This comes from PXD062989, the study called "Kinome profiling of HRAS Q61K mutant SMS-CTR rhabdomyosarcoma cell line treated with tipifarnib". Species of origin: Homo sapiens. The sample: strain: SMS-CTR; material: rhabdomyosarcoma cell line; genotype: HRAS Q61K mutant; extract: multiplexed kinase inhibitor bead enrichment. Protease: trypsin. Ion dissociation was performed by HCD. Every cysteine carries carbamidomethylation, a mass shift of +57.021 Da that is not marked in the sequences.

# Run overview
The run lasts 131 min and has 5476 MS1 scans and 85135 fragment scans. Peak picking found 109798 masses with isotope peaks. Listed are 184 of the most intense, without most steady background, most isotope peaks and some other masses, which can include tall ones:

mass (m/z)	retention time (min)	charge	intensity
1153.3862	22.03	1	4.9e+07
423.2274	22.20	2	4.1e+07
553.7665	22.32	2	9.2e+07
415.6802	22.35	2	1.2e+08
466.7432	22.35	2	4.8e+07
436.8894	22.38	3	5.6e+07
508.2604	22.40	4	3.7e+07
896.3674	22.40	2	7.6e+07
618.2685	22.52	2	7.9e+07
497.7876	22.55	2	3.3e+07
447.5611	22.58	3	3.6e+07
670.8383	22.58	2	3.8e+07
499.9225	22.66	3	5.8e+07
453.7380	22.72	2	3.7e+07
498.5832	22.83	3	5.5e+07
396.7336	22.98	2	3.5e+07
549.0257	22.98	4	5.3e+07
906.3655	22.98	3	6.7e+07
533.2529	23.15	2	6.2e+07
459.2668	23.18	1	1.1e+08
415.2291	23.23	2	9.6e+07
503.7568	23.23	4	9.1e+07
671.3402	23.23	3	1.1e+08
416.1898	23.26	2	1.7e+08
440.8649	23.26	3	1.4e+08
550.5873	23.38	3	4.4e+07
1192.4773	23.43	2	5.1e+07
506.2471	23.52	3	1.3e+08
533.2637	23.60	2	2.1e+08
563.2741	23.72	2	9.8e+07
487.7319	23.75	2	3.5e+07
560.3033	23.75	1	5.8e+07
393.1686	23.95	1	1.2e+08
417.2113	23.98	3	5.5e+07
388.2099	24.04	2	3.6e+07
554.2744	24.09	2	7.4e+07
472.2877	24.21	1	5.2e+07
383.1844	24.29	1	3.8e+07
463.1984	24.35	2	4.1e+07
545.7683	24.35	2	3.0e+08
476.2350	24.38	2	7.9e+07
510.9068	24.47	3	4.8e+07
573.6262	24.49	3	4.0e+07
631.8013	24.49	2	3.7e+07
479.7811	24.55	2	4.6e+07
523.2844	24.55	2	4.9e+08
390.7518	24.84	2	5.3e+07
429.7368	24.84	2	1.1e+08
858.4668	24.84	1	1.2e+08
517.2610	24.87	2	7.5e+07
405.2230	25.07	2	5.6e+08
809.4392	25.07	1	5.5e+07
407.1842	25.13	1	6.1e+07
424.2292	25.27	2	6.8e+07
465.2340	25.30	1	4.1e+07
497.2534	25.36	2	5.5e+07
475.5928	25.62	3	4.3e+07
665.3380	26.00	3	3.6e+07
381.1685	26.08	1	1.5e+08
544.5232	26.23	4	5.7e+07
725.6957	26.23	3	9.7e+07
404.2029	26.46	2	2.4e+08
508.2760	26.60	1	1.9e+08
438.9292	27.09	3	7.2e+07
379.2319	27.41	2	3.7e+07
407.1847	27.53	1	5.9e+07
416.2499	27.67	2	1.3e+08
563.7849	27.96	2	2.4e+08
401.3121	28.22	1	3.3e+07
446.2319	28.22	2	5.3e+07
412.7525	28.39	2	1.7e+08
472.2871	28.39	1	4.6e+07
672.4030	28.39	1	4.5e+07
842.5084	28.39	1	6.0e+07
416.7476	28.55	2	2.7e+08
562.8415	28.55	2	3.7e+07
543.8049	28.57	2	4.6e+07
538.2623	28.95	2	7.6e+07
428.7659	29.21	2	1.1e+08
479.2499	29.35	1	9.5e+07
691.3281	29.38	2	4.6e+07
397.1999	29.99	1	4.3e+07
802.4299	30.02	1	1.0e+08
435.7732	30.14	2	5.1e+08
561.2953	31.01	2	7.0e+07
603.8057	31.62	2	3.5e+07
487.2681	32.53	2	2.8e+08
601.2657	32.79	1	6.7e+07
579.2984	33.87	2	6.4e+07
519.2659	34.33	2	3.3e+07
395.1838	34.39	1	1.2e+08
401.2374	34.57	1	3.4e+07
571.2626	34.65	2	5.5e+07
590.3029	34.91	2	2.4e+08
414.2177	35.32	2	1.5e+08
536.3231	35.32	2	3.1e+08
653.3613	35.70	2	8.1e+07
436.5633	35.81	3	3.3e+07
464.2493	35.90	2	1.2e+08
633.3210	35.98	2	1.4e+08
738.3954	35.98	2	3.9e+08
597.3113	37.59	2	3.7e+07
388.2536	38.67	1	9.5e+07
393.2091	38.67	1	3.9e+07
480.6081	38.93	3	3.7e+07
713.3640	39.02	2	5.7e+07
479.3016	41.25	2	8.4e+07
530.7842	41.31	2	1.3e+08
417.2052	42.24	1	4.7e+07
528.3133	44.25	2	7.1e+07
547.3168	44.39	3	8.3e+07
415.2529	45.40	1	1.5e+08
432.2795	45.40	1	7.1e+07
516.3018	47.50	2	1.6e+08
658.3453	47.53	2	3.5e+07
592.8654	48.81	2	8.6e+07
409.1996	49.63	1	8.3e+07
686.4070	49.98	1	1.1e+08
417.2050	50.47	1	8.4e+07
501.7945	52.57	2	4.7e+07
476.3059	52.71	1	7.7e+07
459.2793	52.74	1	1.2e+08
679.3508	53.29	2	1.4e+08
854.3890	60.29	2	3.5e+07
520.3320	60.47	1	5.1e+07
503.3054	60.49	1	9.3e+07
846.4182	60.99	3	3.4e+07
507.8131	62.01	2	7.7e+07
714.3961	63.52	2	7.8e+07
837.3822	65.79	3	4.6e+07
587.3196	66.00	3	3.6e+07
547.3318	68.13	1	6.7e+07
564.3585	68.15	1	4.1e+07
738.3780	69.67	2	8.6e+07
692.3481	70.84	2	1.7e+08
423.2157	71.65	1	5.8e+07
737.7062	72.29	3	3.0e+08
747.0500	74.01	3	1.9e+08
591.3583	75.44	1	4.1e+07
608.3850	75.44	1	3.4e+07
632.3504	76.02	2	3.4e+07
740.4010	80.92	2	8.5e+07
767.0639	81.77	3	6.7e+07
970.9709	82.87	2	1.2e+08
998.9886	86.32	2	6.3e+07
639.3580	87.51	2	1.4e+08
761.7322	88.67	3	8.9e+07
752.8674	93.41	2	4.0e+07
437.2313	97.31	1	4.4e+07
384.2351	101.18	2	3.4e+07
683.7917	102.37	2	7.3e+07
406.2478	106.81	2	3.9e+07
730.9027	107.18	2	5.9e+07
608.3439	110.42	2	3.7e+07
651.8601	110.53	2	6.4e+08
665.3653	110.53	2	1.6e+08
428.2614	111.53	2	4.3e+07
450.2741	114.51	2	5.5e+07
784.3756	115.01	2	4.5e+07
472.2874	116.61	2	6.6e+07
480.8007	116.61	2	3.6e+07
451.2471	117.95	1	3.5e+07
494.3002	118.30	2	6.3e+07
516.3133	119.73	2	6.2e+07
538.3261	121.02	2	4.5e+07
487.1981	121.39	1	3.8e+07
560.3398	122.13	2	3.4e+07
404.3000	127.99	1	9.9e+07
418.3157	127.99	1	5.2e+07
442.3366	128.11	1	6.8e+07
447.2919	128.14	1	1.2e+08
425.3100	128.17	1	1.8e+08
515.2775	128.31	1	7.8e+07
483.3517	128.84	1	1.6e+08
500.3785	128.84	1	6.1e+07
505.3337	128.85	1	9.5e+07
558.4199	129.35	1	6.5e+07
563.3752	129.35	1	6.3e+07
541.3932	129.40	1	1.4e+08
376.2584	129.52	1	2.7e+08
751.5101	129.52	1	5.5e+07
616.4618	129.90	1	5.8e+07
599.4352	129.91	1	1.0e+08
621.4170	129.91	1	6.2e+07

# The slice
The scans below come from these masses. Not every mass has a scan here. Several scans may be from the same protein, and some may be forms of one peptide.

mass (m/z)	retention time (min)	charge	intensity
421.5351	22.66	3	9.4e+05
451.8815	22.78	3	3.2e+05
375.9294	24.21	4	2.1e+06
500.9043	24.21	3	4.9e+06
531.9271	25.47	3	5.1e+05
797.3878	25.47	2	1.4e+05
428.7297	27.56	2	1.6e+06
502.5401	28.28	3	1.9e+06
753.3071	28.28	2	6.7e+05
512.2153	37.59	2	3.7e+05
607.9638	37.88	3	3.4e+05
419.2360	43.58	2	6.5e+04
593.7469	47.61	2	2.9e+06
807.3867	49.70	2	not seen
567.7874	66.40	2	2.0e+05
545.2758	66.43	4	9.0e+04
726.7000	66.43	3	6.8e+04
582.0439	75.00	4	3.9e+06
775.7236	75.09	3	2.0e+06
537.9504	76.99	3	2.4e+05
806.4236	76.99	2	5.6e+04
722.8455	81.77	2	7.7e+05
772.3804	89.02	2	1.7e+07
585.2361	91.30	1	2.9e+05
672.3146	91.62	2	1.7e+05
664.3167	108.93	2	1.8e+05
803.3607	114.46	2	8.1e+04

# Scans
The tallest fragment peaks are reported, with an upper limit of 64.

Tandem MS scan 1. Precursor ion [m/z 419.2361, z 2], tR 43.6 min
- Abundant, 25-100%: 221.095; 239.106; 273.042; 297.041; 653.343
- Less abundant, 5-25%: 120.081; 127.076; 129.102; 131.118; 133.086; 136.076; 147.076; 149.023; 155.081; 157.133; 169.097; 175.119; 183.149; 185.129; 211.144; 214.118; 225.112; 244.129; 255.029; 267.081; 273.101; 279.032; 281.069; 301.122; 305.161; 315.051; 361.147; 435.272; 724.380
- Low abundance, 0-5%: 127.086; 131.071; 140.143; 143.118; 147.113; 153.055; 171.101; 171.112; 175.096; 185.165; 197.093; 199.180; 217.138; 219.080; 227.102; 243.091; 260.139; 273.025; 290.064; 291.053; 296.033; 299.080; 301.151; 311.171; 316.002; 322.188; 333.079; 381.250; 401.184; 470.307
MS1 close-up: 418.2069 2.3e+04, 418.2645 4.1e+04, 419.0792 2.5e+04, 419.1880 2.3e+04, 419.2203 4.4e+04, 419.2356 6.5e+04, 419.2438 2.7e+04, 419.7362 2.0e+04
Peak labels:
ion	m/z
y1	175.119
y2	322.188
y3	435.272
y5	653.343
y6	724.380
b2	185.129
y2-17	305.161
a2	157.133
F immonium	120.081
ID: LASMIFR
Reliability: 0.95
Protein: Casein kinase II subunit alpha (CSNK2A1, P68400) (or a close relative)

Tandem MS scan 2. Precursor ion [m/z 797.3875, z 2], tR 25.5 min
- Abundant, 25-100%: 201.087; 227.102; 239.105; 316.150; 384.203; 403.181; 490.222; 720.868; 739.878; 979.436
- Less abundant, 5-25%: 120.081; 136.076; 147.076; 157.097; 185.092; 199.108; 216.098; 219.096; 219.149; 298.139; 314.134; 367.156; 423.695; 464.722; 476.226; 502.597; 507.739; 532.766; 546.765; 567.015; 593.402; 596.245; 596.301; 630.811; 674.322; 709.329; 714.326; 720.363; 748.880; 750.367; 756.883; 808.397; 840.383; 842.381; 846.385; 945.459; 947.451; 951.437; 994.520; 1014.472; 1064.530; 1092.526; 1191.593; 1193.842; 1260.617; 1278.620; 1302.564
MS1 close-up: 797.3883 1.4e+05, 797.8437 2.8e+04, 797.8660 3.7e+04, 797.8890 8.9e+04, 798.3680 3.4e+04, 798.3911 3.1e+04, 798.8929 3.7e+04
Peak labels:
ion	m/z
y2	219.096
y3	316.150
y4	403.181
y12(2+)	674.322
b3	384.203
b6	714.326
b7	842.381
b8	979.436
b8(2+)	490.222
b9	1092.526
b9(2+)	546.765
b10	1191.593
b10(2+)	596.301
b11	1278.620
y2-18	201.087
y3-18	298.139
b11-18	1260.617
b11-18(2+)	630.811
a2	219.149
a8	951.437
a9	1064.530
int(SP-28)	157.097
int(SP)	185.092
int(PE-28)	199.108
int(PE)	227.102
int(SPE)	314.134
F immonium	120.081
ID: FVHSENQHLVSPEA
Reliability: 0.99
Protein: Casein kinase II subunit alpha (CSNK2A1, P68400) (or a close relative)

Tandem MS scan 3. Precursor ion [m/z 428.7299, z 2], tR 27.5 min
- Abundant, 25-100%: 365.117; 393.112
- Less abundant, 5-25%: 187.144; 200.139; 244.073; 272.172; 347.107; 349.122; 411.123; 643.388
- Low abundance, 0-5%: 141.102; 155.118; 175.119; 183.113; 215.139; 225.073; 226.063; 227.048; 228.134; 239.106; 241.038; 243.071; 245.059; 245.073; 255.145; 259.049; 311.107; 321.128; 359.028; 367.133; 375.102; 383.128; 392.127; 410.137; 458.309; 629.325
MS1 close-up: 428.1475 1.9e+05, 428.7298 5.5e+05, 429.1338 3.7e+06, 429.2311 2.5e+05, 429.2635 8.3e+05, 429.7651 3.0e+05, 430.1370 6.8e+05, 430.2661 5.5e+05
Peak labels: nothing assigned
ID: none found

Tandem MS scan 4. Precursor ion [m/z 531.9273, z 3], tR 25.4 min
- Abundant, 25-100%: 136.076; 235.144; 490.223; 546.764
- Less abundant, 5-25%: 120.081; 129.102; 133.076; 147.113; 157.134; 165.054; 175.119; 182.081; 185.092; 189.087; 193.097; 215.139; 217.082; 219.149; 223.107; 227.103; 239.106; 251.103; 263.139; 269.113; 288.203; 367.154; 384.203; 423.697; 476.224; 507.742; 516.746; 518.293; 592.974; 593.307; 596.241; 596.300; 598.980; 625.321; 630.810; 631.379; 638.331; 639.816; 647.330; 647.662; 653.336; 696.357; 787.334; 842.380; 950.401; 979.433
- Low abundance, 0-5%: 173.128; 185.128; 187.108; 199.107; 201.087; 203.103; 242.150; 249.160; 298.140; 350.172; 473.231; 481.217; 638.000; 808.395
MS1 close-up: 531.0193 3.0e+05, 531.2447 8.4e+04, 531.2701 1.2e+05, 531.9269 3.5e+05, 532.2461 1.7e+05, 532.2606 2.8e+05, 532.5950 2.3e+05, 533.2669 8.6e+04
Same neutral mass as scan 2, at another charge and at about the same time. Recurring here: scan 2's b3, b7, b8, b8(2+), b9(2+) and b10(2+).
Peak labels:
ion	m/z
b3	384.203
b7	842.380
b8	979.433
b8(2+)	490.223
b9(2+)	546.764
b10(2+)	596.300
b11(2+)	639.816
y2-18	201.087
y3-18	298.140
b8-18(2+)	481.217
b11-18(2+)	630.810
a2	219.149
F immonium	120.081
ID: FVHSENQHLVSPEA
Reliability: 0.80
Other candidates: another sequence or form (confidence 0.20)
Protein: Casein kinase II subunit alpha (CSNK2A1, P68400) (or a close relative), if the peptide is right

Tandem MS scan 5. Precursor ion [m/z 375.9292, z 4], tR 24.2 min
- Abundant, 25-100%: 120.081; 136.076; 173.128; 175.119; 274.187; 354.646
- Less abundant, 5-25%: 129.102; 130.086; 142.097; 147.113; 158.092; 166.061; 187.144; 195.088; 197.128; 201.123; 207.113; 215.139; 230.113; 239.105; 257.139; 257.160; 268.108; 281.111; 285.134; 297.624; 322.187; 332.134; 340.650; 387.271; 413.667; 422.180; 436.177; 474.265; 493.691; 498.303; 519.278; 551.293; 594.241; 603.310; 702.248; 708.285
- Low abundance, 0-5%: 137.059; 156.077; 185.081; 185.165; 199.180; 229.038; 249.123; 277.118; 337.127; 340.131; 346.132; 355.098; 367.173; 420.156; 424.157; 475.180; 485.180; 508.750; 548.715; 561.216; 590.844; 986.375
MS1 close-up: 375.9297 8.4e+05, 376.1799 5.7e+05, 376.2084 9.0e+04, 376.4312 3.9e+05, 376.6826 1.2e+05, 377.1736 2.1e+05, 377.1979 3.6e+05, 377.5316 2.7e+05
Peak labels:
ion	m/z
y1	175.119
y2	274.187
y3	387.271
b2	285.134
b5	594.241
b5(2+)	297.624
b6	708.285
b6(2+)	354.646
b7(2+)	436.177
b8	986.375
b8(2+)	493.691
y1-17	158.092
y2-17	257.160
y4-17	498.303
b6-17(2+)	346.132
b8-17(2+)	485.180
b9-18(2+)	548.715
a2	257.139
int(HG)	195.088
int(GHDN)	424.157
F immonium	120.081
Y immonium	136.076
ID: FHGHDNYDQLVR
Reliability: 0.99
Protein: Casein kinase II subunit alpha (CSNK2A1, P68400)

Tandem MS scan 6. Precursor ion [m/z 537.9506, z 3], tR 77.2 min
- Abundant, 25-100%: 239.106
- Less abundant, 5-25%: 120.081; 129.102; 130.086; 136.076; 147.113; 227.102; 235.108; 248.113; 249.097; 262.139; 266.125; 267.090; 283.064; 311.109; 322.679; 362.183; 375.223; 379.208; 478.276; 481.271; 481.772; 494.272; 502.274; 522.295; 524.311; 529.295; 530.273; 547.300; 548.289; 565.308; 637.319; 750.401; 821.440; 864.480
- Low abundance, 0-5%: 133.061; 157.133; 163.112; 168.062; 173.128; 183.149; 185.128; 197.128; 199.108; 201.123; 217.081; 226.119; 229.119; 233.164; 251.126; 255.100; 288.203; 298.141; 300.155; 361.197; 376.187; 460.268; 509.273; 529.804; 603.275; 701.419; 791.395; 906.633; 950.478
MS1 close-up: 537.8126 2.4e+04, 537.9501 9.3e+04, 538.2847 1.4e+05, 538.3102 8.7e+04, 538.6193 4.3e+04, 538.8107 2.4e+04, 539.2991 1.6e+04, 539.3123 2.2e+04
Peak labels:
ion	m/z
y1	147.113
y2	262.139
y3	375.223
y4	522.295
y5	637.319
y6	750.401
y7	821.440
y8	950.478
b2	266.125
b3	379.208
b4	478.276
b5	565.308
y1-18	129.102
y1-17	130.086
b2-18	248.113
b2-17	249.097
b3-18	361.197
b3-17	362.183
b4-18	460.268
b5-18	547.300
b6-18(2+)	322.679
int(AL-28)	157.133
int(AL)	185.128
int(PE-28)	199.108
int(LD-28)	201.123
int(PE)	227.102
int(LD)	229.119
int(PEA)	298.141
int(ALD)	300.155
int(LDF)	376.187
F immonium	120.081
ID: QHLVSPEALDFLDK
Reliability: 0.99
Protein: Casein kinase II subunit alpha (CSNK2A1, P68400) (or a close relative)

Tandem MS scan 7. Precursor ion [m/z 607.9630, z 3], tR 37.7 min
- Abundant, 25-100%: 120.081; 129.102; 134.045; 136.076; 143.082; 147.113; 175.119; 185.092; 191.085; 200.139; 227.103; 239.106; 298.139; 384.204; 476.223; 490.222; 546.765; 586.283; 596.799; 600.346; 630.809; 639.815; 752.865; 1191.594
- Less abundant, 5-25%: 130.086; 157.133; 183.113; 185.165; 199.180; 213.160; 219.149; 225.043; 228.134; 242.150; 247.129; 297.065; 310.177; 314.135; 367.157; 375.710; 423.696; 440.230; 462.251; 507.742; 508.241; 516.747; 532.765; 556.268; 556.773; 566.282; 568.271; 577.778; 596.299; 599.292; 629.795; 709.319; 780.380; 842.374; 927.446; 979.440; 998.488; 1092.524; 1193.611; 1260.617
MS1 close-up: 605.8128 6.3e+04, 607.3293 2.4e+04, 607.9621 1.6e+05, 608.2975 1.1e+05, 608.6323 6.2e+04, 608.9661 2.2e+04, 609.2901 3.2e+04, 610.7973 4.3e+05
Compared with scan 2, this peptide measures about 228.11 Da heavier. The peaks in common include that scan's b3, b7, b8, b8(2+), b9, b9(2+), b10 and b10(2+).
Peak labels:
ion	m/z
y1	134.045
y2	247.129
b3	384.204
b7	842.374
b8	979.440
b8(2+)	490.222
b9	1092.524
b9(2+)	546.765
b10	1191.594
b10(2+)	596.299
b11(2+)	639.815
b13(2+)	752.865
b11-18	1260.617
b11-18(2+)	630.809
a2	219.149
int(PEA)	298.139
int(SPE)	314.135
F immonium	120.081
b10(2+) 13C	596.799
ID: FVHSENQHLVSPEALD
Reliability: 0.99
Protein: Casein kinase II subunit alpha (CSNK2A1, P68400) (or a close relative)

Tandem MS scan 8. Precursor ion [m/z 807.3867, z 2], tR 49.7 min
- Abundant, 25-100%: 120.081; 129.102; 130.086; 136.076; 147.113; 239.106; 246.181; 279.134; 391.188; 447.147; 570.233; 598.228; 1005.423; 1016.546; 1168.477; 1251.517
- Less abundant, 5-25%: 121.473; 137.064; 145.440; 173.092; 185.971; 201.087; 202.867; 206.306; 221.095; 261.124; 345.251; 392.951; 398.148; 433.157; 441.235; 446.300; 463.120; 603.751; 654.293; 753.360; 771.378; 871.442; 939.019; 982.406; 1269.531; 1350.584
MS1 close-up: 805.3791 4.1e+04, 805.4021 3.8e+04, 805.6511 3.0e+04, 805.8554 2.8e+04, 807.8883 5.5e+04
Peak labels:
ion	m/z
y1	147.113
y2	246.181
y3	345.251
y4	446.300
y8	1016.546
b2	201.087
b5	598.228
b8	1005.423
b9	1168.477
b10	1269.531
y1-18	129.102
y1-17	130.086
b10-18	1251.517
b11-18	1350.584
a2	173.092
a5	570.233
int(PY)	261.124
int(MEH)	398.148
F immonium	120.081
Y immonium	136.076
ID: EAMEHPYFYTVVK
Reliability: 0.99
Protein: Casein kinase II subunit alpha (CSNK2A1, P68400) (or a close relative)

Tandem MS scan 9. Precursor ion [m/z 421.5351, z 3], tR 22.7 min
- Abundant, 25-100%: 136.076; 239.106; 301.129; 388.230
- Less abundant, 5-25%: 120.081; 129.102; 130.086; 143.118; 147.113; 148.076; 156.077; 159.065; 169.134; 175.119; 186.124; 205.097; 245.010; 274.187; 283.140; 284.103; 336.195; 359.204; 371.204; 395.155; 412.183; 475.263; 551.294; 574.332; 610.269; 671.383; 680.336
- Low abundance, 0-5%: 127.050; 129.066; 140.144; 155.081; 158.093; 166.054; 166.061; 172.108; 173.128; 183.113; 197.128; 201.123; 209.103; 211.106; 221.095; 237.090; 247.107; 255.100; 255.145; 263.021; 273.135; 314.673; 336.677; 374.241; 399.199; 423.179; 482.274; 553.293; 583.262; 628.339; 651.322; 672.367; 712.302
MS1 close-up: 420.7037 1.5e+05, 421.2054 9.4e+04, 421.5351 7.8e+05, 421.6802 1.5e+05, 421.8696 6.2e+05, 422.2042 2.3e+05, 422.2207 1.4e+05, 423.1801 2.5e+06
Peak labels:
ion	m/z
y1	175.119
y2	274.187
y3	388.230
y4	551.294
y5	680.336
b2	301.129
b5	583.262
b6	712.302
y1-17	158.093
y3-17	371.204
a2	273.135
int(PGQ)	283.140
int(PGQE)	412.183
Y immonium	136.076
ID: YHPGQEYNVR
Reliability: 0.99
Protein: Casein kinase II subunit alpha (CSNK2A1, P68400) (or a close relative)

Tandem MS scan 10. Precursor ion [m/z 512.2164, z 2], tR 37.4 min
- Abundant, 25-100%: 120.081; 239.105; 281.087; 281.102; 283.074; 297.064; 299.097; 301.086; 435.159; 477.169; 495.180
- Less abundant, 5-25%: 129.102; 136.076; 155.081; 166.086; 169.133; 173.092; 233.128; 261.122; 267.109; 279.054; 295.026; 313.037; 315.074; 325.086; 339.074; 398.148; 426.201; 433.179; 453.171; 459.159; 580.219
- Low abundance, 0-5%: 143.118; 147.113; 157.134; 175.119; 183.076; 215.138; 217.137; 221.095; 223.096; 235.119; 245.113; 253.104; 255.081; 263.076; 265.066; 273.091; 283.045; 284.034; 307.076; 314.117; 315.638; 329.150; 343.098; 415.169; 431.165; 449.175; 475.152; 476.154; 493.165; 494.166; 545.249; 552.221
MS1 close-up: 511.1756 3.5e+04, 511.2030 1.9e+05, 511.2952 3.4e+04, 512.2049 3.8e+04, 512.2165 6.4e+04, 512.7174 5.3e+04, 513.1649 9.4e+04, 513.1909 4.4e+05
Peak labels:
ion	m/z
y1	166.086
y2	329.150
y3	426.201
y4-18	545.249
b2-18	183.076
b3-18	314.117
b5-18	580.219
a2	173.092
F immonium	120.081
Y immonium	136.076
ID: EAMEHPYF
Reliability: 0.40
Other candidates: another sequence or form (confidence 0.60)
Protein: Casein kinase II subunit alpha (CSNK2A1, P68400) (or a close relative), if the peptide is right

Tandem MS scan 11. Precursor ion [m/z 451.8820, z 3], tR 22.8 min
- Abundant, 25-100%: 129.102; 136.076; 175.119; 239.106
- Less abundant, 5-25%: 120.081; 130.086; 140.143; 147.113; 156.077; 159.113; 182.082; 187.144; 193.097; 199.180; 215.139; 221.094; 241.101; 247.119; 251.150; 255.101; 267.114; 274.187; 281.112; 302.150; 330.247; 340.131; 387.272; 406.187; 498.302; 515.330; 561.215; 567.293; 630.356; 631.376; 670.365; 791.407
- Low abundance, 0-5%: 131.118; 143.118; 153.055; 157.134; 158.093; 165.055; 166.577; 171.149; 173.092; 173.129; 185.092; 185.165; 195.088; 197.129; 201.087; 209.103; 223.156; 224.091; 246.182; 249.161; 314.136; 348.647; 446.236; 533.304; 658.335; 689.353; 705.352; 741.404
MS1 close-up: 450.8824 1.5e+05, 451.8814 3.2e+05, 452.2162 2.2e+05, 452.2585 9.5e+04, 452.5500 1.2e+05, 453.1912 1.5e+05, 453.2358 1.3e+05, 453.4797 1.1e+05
Against scan 5, the neutral mass is about 147.06 Da lighter. The peaks in common include scan 5's y1, y2 and y3. Shifted by that mass, divided by the ion's charge: scan 5's b5(2+) to 224.091 (b4(2+) here), b6 to 561.215 (b5 here), b6(2+) to 281.112 (b5(2+) here).
Peak labels:
ion	m/z
y1	175.119
y2	274.187
y3	387.272
y4	515.330
y5	630.356
b2	195.088
b3(2+)	166.577
b4(2+)	224.091
b5	561.215
b5(2+)	281.112
y1-17	158.093
y4-17	498.302
b3-18	314.136
Y immonium	136.076
ID: HGHDNYDQLVR
Reliability: 0.99
Protein: Casein kinase II subunit alpha (CSNK2A1, P68400)

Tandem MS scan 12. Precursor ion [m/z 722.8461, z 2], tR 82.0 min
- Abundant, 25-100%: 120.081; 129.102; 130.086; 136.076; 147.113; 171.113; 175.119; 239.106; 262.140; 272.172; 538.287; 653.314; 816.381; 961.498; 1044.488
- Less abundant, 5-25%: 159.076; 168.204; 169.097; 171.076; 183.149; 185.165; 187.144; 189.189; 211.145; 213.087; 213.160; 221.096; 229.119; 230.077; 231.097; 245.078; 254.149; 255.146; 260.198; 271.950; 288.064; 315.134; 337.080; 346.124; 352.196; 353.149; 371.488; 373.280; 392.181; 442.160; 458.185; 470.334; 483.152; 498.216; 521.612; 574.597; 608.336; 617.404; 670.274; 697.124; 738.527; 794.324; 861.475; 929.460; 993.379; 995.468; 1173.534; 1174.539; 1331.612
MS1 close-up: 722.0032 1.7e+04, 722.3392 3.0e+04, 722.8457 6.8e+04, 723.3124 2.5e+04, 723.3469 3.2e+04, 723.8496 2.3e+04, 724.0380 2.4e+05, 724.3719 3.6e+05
Peak labels:
ion	m/z
y1	147.113
y2	262.140
y4	538.287
y5	653.314
y6	816.381
y7	929.460
y8	1044.488
y9	1173.534
y11	1331.612
b2	171.113
y1-18	129.102
y1-17	130.086
b3-18	254.149
b5-18	498.216
int(TED)	346.124
int(DLY)	392.181
int(YDY)	442.160
Y immonium	136.076
y9 13C	1174.539
ID: LGTEDLYDYIDK
Reliability: 0.99
Protein: Casein kinase II subunit alpha (CSNK2A1, P68400)

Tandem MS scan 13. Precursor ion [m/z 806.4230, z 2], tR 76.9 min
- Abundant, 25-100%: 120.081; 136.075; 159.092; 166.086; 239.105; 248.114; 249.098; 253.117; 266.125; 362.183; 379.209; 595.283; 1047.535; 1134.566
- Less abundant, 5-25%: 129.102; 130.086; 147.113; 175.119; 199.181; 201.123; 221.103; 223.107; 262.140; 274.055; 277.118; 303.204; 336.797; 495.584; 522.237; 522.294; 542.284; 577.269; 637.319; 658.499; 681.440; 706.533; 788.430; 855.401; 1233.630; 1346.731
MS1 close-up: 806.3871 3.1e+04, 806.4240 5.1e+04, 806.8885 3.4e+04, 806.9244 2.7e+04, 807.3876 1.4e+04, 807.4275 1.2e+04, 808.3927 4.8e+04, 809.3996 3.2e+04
The same neutral mass as scan 6, in a different charge state and at about the same time. Shared peaks include that scan's b2, b3, y1, y2, y4 and y5.
Peak labels:
ion	m/z
y1	147.113
y2	262.140
y4	522.294
y5	637.319
y9	1047.535
y10	1134.566
y11	1233.630
y12	1346.731
b2	266.125
b3	379.209
y1-18	129.102
y1-17	130.086
b2-18	248.114
b2-17	249.098
b3-17	362.183
F immonium	120.081
ID: QHLVSPEALDFLDK
Reliability: 0.99
Protein: Casein kinase II subunit alpha (CSNK2A1, P68400) (or a close relative)

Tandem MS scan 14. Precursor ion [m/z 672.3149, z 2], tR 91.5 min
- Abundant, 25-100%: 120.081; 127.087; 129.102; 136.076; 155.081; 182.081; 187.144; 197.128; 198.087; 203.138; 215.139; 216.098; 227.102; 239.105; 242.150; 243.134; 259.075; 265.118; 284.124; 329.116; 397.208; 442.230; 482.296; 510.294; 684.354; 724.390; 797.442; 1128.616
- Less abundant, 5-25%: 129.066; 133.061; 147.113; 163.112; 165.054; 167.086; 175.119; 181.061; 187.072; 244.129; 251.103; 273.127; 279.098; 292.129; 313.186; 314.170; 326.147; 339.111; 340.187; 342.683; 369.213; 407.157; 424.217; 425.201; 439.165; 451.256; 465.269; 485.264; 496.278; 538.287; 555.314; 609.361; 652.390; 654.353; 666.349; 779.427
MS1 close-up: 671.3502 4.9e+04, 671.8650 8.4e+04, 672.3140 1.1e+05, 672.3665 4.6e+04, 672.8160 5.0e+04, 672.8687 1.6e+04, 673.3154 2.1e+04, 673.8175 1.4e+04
Peak labels:
ion	m/z
y1	182.081
y2	329.116
b2	155.081
b3	284.124
b4	397.208
b5	510.294
b6	609.361
b7	724.390
y2-64	265.118
y3-18	439.165
a2	127.087
a4	369.213
a5	482.296
int(PEL)	340.187
int(DYQ)	407.157
Y immonium	136.076
ID: GPELLVDYQM(ox)Y
Reliability: 0.99
Protein: Casein kinase II subunit alpha (CSNK2A1, P68400) (or a close relative)

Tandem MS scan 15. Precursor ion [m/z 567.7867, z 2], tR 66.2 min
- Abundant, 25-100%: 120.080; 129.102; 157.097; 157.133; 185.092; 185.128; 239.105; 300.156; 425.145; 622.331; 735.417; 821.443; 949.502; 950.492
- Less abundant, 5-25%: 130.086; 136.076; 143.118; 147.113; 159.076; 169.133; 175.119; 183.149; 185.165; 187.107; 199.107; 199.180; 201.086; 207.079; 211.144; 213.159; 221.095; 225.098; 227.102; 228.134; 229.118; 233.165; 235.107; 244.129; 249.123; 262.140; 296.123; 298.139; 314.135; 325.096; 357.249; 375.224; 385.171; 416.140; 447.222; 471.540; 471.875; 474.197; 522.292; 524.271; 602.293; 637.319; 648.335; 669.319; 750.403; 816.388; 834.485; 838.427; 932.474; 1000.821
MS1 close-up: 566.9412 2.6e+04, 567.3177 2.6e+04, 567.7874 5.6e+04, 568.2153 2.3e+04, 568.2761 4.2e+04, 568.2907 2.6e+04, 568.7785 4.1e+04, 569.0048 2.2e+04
Compared with scan 6, the neutral mass is about 477.27 Da lighter. Shared peaks include that scan's y1, y2, y3, y4, y5, y6 and y7.
Peak labels:
ion	m/z
y1	147.113
y2	262.140
y3	375.224
y4	522.292
y5	637.319
y6	750.403
y7	821.443
y9(2+)	524.271
b2	185.092
b3	314.135
b4	385.171
y1-18	129.102
y1-17	130.086
y2-18	244.129
y8-18	932.474
b3-18	296.123
a2	157.097
int(PEA)	298.139
int(ALD)	300.156
int(ALDF)	447.222
F immonium	120.080
ID: SPEALDFLDK
Reliability: 0.99
Protein: Casein kinase II subunit alpha (CSNK2A1, P68400) (or a close relative)

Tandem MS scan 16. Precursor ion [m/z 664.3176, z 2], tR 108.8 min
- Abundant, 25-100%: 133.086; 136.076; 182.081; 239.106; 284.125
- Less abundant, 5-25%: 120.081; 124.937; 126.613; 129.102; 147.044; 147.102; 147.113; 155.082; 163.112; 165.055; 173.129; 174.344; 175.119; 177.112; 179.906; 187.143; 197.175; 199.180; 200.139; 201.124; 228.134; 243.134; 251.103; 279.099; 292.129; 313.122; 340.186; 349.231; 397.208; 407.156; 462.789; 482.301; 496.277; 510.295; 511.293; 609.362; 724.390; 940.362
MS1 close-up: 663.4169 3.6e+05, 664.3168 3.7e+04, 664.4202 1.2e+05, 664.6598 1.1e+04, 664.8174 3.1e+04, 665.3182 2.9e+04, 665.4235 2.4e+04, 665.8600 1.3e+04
Relative to scan 14, this peptide measures about 15.99 Da lighter. The peaks in common include that scan's b2, b3, b4, b5, b6, b7 and y1. Shifted by that mass: scan 14's y2 to 313.122.
Peak labels:
ion	m/z
y1	182.081
y2	313.122
b2	155.082
b3	284.125
b4	397.208
b5	510.295
b6	609.362
b7	724.390
a5	482.301
int(PEL)	340.186
int(DYQ)	407.156
Y immonium	136.076
ID: GPELLVDYQMY
Reliability: 0.99
Protein: Casein kinase II subunit alpha (CSNK2A1, P68400) (or a close relative)

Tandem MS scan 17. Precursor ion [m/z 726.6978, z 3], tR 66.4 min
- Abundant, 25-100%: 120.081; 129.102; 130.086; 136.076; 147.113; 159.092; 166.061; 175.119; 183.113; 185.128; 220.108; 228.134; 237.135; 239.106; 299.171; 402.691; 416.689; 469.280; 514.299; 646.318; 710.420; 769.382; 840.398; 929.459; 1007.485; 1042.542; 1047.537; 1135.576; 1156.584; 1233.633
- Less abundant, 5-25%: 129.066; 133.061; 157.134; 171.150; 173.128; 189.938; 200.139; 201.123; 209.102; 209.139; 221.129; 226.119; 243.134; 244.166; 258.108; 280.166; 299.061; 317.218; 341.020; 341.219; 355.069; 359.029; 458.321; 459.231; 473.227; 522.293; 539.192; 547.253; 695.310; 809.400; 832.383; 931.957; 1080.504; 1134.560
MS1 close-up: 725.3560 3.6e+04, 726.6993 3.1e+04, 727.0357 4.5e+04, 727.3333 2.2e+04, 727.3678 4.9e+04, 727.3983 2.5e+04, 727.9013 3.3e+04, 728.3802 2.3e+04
Compared with scan 13, the neutral mass is about 566.24 Da heavier. Recurring here: that scan's y1, y4, y9, y10 and y11.
Peak labels:
ion	m/z
y1	147.113
y4	522.293
y9	1047.537
y10	1134.560
y11	1233.633
b2	237.135
b6	695.310
b7(2+)	416.689
b8(2+)	473.227
y1-18	129.102
y1-17	130.086
b18-18(2+)	1007.485
a2	209.139
F immonium	120.081
ID: VHSENQHLVSPEALDFLDK
Reliability: 0.90
Protein: Casein kinase II subunit alpha (CSNK2A1, P68400) (or a close relative)

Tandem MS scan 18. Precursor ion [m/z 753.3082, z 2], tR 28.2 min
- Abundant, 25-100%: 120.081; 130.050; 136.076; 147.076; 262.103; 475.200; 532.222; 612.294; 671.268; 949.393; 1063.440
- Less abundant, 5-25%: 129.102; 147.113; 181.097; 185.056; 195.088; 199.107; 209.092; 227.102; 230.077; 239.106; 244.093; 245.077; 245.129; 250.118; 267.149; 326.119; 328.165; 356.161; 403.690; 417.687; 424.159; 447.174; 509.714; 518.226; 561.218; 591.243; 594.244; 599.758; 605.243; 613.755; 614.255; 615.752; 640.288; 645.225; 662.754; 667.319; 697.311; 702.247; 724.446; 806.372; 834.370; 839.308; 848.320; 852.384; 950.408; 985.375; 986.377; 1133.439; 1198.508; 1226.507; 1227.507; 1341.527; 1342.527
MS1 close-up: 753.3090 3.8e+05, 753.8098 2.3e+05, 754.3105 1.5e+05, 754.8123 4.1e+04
Peak labels:
ion	m/z
y1	147.076
y2	262.103
y7	848.320
y8	985.375
b2	227.102
b7	852.384
y1-17	130.050
y2-18	244.093
y2-17	245.077
b2-18	209.092
b3-18	356.161
b5-18	640.288
b6-18	697.311
b7-18	834.370
b7-18(2+)	417.687
b8-18	949.393
b8-18(2+)	475.200
b9-18	1063.440
b9-18(2+)	532.222
b10-18	1226.507
b10-18(2+)	613.755
b11-18	1341.527
b11-18(2+)	671.268
a2	199.107
int(HG)	195.088
int(DN)	230.077
int(PF)	245.129
int(GHDN)	424.159
int(HGHD)	447.174
F immonium	120.081
Y immonium	136.076
b10-18(2+) 13C	614.255
y8 13C	986.377
b10-18 13C	1227.507
b11-18 13C	1342.527
ID: EPFFHGHDNYDQ
Reliability: 0.99
Protein: Casein kinase II subunit alpha (CSNK2A1, P68400)

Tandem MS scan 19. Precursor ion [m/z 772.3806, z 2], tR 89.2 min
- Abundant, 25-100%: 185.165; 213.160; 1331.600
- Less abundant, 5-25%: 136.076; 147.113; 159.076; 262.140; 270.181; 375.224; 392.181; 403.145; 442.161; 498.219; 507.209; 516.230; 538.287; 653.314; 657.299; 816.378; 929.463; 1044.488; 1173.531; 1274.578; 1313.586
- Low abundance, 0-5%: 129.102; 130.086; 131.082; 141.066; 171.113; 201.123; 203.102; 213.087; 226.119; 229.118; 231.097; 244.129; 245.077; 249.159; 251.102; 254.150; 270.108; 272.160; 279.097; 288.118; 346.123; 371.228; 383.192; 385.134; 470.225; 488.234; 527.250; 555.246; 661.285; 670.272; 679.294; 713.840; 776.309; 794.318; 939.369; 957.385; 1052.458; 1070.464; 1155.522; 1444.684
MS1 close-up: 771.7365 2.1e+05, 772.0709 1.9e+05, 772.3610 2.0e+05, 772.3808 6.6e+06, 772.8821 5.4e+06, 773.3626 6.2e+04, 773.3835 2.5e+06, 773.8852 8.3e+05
Against scan 12, this peptide measures about 99.07 Da heavier. The peaks in common include that scan's y2, y4, y5, y6, y7, y8, y9 and y11. Moved by the same mass: that scan's b2 to 270.181 (b3 here).
Peak labels:
ion	m/z
y1	147.113
y2	262.140
y3	375.224
y4	538.287
y5	653.314
y6	816.378
y7	929.463
y8	1044.488
y9	1173.531
y10	1274.578
y11	1331.600
y12	1444.684
b2	213.160
b3	270.181
b4	371.228
y1-18	129.102
y1-17	130.086
y2-18	244.129
y9-18	1155.522
y11-18	1313.586
y11-18(2+)	657.299
y12-18(2+)	713.840
a2	185.165
int(GT-28)	131.082
int(GT-18)	141.066
int(GT)	159.076
int(LG)	171.113
int(DL-28)	201.123
int(TE-28)	203.102
int(TE-18)	213.087
int(DL)	229.118
int(TE)	231.097
int(ED)	245.077
int(YD-28)	251.102
int(LGT-18)	254.150
int(GTE-18)	270.108
int(LGT)	272.160
int(YD)	279.097
int(GTE)	288.118
int(TED)	346.123
int(DLY)	392.181
int(GTED)	403.145
int(YDY)	442.161
int(DLYD)	507.209
int(LYDY)	555.246
Y immonium	136.076
ID: VLGTEDLYDYIDK
Reliability: 0.99
Protein: Casein kinase II subunit alpha (CSNK2A1, P68400)

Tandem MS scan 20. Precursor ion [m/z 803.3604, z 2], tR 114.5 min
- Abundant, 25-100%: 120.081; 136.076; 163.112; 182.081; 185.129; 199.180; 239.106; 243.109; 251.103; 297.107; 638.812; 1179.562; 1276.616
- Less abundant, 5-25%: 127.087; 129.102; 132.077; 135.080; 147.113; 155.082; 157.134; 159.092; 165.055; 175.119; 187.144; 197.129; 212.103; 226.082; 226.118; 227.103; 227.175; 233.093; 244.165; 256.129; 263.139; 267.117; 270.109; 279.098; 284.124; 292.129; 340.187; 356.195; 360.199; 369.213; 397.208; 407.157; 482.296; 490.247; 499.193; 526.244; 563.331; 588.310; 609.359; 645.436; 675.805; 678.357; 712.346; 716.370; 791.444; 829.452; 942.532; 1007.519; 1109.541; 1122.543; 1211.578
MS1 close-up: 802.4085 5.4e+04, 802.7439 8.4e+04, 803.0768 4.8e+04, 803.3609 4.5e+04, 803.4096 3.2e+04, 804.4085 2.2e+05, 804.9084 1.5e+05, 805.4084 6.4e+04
Relative to scan 16, the neutral mass is about 278.09 Da heavier. Recurring here: that scan's b2, b3, b4, b6 and y1.
Peak labels:
ion	m/z
y1	182.081
y2	297.107
b2	155.082
b3	284.124
b4	397.208
b6	609.359
y2-18	279.098
a2	127.087
a3	256.129
a4	369.213
Y immonium	136.076
ID: GPELLVDYQMYDY
Reliability: 0.85
Other candidates: another sequence or form (confidence 0.15)
Protein: Casein kinase II subunit alpha (CSNK2A1, P68400) (or a close relative)

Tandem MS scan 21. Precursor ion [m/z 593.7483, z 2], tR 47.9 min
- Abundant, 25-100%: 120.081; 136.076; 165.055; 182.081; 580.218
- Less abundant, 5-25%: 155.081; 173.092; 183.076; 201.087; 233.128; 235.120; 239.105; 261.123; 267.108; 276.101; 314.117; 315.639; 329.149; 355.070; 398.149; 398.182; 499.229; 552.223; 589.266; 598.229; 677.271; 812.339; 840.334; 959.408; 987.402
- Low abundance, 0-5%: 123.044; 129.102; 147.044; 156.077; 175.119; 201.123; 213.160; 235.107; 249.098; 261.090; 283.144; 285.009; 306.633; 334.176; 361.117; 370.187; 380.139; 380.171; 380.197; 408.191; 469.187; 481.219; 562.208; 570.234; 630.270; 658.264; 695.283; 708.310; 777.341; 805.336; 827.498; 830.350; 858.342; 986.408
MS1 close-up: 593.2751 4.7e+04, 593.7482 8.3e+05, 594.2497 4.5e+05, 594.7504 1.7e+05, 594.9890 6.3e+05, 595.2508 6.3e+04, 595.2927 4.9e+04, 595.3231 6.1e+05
Relative to scan 8, this peptide measures about 427.28 Da lighter. Recurring here: that scan's b2 and b5. Moved by the same mass: scan 8's y8 to 589.266 (y4 here).
Peak labels:
ion	m/z
y1	182.081
y2	329.149
y4	589.266
y7	986.408
b2	201.087
b5	598.229
b6	695.283
b7	858.342
b2-18	183.076
b3-18	314.117
b5-18	580.218
b6-18	677.271
b7-18	840.334
b8-18	987.402
a2	173.092
a5	570.234
a7	830.350
int(PY-28)	233.128
int(HP)	235.120
int(EH-18)	249.098
int(ME)	261.090
int(PY)	261.123
int(EH)	267.108
int(MEH-18)	380.139
int(MEH)	398.149
int(HPY)	398.182
int(PYF)	408.191
int(AMEH)	469.187
F immonium	120.081
Y immonium	136.076
ID: EAMEHPYFY
Reliability: 0.99
Protein: Casein kinase II subunit alpha (CSNK2A1, P68400) (or a close relative)

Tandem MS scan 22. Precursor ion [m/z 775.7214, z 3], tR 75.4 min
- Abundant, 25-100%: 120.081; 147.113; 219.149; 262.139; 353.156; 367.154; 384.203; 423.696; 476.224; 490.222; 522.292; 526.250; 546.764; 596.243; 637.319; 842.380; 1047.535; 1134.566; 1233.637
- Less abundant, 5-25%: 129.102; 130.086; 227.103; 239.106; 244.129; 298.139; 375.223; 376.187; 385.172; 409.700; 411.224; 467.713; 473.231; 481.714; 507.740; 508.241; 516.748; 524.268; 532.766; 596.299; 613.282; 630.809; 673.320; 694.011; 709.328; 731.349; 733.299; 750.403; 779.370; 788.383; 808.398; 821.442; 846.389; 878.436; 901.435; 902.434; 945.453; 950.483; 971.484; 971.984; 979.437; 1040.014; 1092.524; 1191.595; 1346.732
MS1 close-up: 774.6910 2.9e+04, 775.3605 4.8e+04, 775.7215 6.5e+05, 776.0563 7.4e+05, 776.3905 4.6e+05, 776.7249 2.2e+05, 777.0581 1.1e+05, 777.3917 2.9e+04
Against scan 17, this peptide measures about 147.07 Da heavier. Recurring here: scan 17's y1, y4, y9, y10 and y11. Moved by the same mass, divided by the ion's charge: scan 17's b2 to 384.203 (b3 here), b6 to 842.380 (b7 here), b7(2+) to 490.222 (b8(2+) here), b8(2+) to 546.764 (b9(2+) here).
Peak labels:
ion	m/z
y1	147.113
y2	262.139
y3	375.223
y4	522.292
y5	637.319
y6	750.403
y7	821.442
y7(2+)	411.224
y8	950.483
y9	1047.535
y9(2+)	524.268
y10	1134.566
y11	1233.637
y12	1346.732
y17(2+)	971.484
y18(2+)	1040.014
b3	384.203
b7	842.380
b8	979.437
b8(2+)	490.222
b9	1092.524
b9(2+)	546.764
b10	1191.595
b10(2+)	596.299
b14(2+)	788.383
b16(2+)	902.434
y1-18	129.102
y1-17	130.086
y2-18	244.129
b8-17(2+)	481.714
b11-18(2+)	630.809
b14-18(2+)	779.370
a2	219.149
int(PE)	227.103
int(PEA)	298.139
int(LDF)	376.187
int(SPEA)	385.172
int(PEALD)	526.250
int(PEALDF)	673.320
F immonium	120.081
y17(2+) 13C	971.984
ID: FVHSENQHLVSPEALDFLDK
Reliability: 0.99
Protein: Casein kinase II subunit alpha (CSNK2A1, P68400) (or a close relative)

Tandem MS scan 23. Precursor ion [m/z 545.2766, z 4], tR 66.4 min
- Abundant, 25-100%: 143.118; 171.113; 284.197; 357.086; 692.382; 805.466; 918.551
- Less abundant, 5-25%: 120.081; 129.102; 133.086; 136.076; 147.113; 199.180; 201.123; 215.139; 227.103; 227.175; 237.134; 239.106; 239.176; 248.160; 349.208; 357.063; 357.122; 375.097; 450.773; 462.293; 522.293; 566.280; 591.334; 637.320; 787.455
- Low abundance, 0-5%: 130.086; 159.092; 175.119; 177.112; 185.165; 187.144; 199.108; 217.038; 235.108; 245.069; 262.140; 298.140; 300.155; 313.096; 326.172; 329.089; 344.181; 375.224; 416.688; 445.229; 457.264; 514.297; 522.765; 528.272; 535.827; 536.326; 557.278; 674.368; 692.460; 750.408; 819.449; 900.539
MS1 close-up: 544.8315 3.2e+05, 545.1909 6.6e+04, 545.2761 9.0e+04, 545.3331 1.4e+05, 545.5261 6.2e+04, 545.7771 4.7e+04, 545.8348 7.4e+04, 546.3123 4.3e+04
The same neutral mass as scan 17, at another charge and at about the same time. Recurring here: scan 17's b2, b7(2+), y1 and y4.
Peak labels:
ion	m/z
y1	147.113
y2	262.140
y3	375.224
y4	522.293
y5	637.320
y6	750.408
b2	237.134
b7(2+)	416.688
b9(2+)	522.765
b10(2+)	566.280
y1-18	129.102
y1-17	130.086
b10-18(2+)	557.278
F immonium	120.081
ID: VHSENQHLVSPEALDFLDK
Reliability: 0.90
Protein: Casein kinase II subunit alpha (CSNK2A1, P68400) (or a close relative)

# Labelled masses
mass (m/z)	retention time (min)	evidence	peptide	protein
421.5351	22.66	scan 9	YHPGQEYNVR	CSNK2A1 (or a close relative)
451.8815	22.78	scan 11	HGHDNYDQLVR	CSNK2A1
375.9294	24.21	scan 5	FHGHDNYDQLVR	CSNK2A1
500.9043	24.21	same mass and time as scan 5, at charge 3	FHGHDNYDQLVR	CSNK2A1
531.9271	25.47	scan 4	FVHSENQHLVSPEA (uncertain)	CSNK2A1 (or a close relative), if the peptide is right
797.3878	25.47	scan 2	FVHSENQHLVSPEA	CSNK2A1 (or a close relative)
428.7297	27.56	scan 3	unknown	-
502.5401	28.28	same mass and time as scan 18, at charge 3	EPFFHGHDNYDQ	CSNK2A1
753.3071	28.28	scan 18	EPFFHGHDNYDQ	CSNK2A1
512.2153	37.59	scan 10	EAMEHPYF (only a guess)	CSNK2A1 (or a close relative), if the peptide is right
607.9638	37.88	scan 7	FVHSENQHLVSPEALD	CSNK2A1 (or a close relative)
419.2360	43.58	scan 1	LASMIFR	CSNK2A1 (or a close relative)
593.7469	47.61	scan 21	EAMEHPYFY	CSNK2A1 (or a close relative)
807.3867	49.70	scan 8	EAMEHPYFYTVVK	CSNK2A1 (or a close relative)
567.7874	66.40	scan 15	SPEALDFLDK	CSNK2A1 (or a close relative)
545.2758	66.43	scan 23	VHSENQHLVSPEALDFLDK	CSNK2A1 (or a close relative)
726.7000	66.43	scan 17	VHSENQHLVSPEALDFLDK	CSNK2A1 (or a close relative)
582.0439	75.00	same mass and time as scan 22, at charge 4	FVHSENQHLVSPEALDFLDK	CSNK2A1 (or a close relative)
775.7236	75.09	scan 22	FVHSENQHLVSPEALDFLDK	CSNK2A1 (or a close relative)
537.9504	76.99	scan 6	QHLVSPEALDFLDK	CSNK2A1 (or a close relative)
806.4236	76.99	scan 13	QHLVSPEALDFLDK	CSNK2A1 (or a close relative)
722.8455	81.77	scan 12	LGTEDLYDYIDK	CSNK2A1
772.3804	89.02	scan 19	VLGTEDLYDYIDK	CSNK2A1
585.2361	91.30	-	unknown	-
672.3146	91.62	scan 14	GPELLVDYQM(ox)Y	CSNK2A1 (or a close relative)
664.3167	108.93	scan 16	GPELLVDYQMY	CSNK2A1 (or a close relative)
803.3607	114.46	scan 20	GPELLVDYQMYDY	CSNK2A1 (or a close relative)

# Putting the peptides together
- Scans 1, 2, 5, 6, 7, 8, 9, 11, 12, 13, 14, 15, 16, 17, 18, 19, 20, 21, 22 and 23: 17 peptides of Casein kinase II subunit alpha (CSNK2A1, P68400). These scans cover residues 182-191, 199-211, 222-228, 230-244, 248-260, 284-303 and 317-329 of its 391 residues. 12 of the peptides could also come from a close relative. Scans 4 and 10 may belong here too.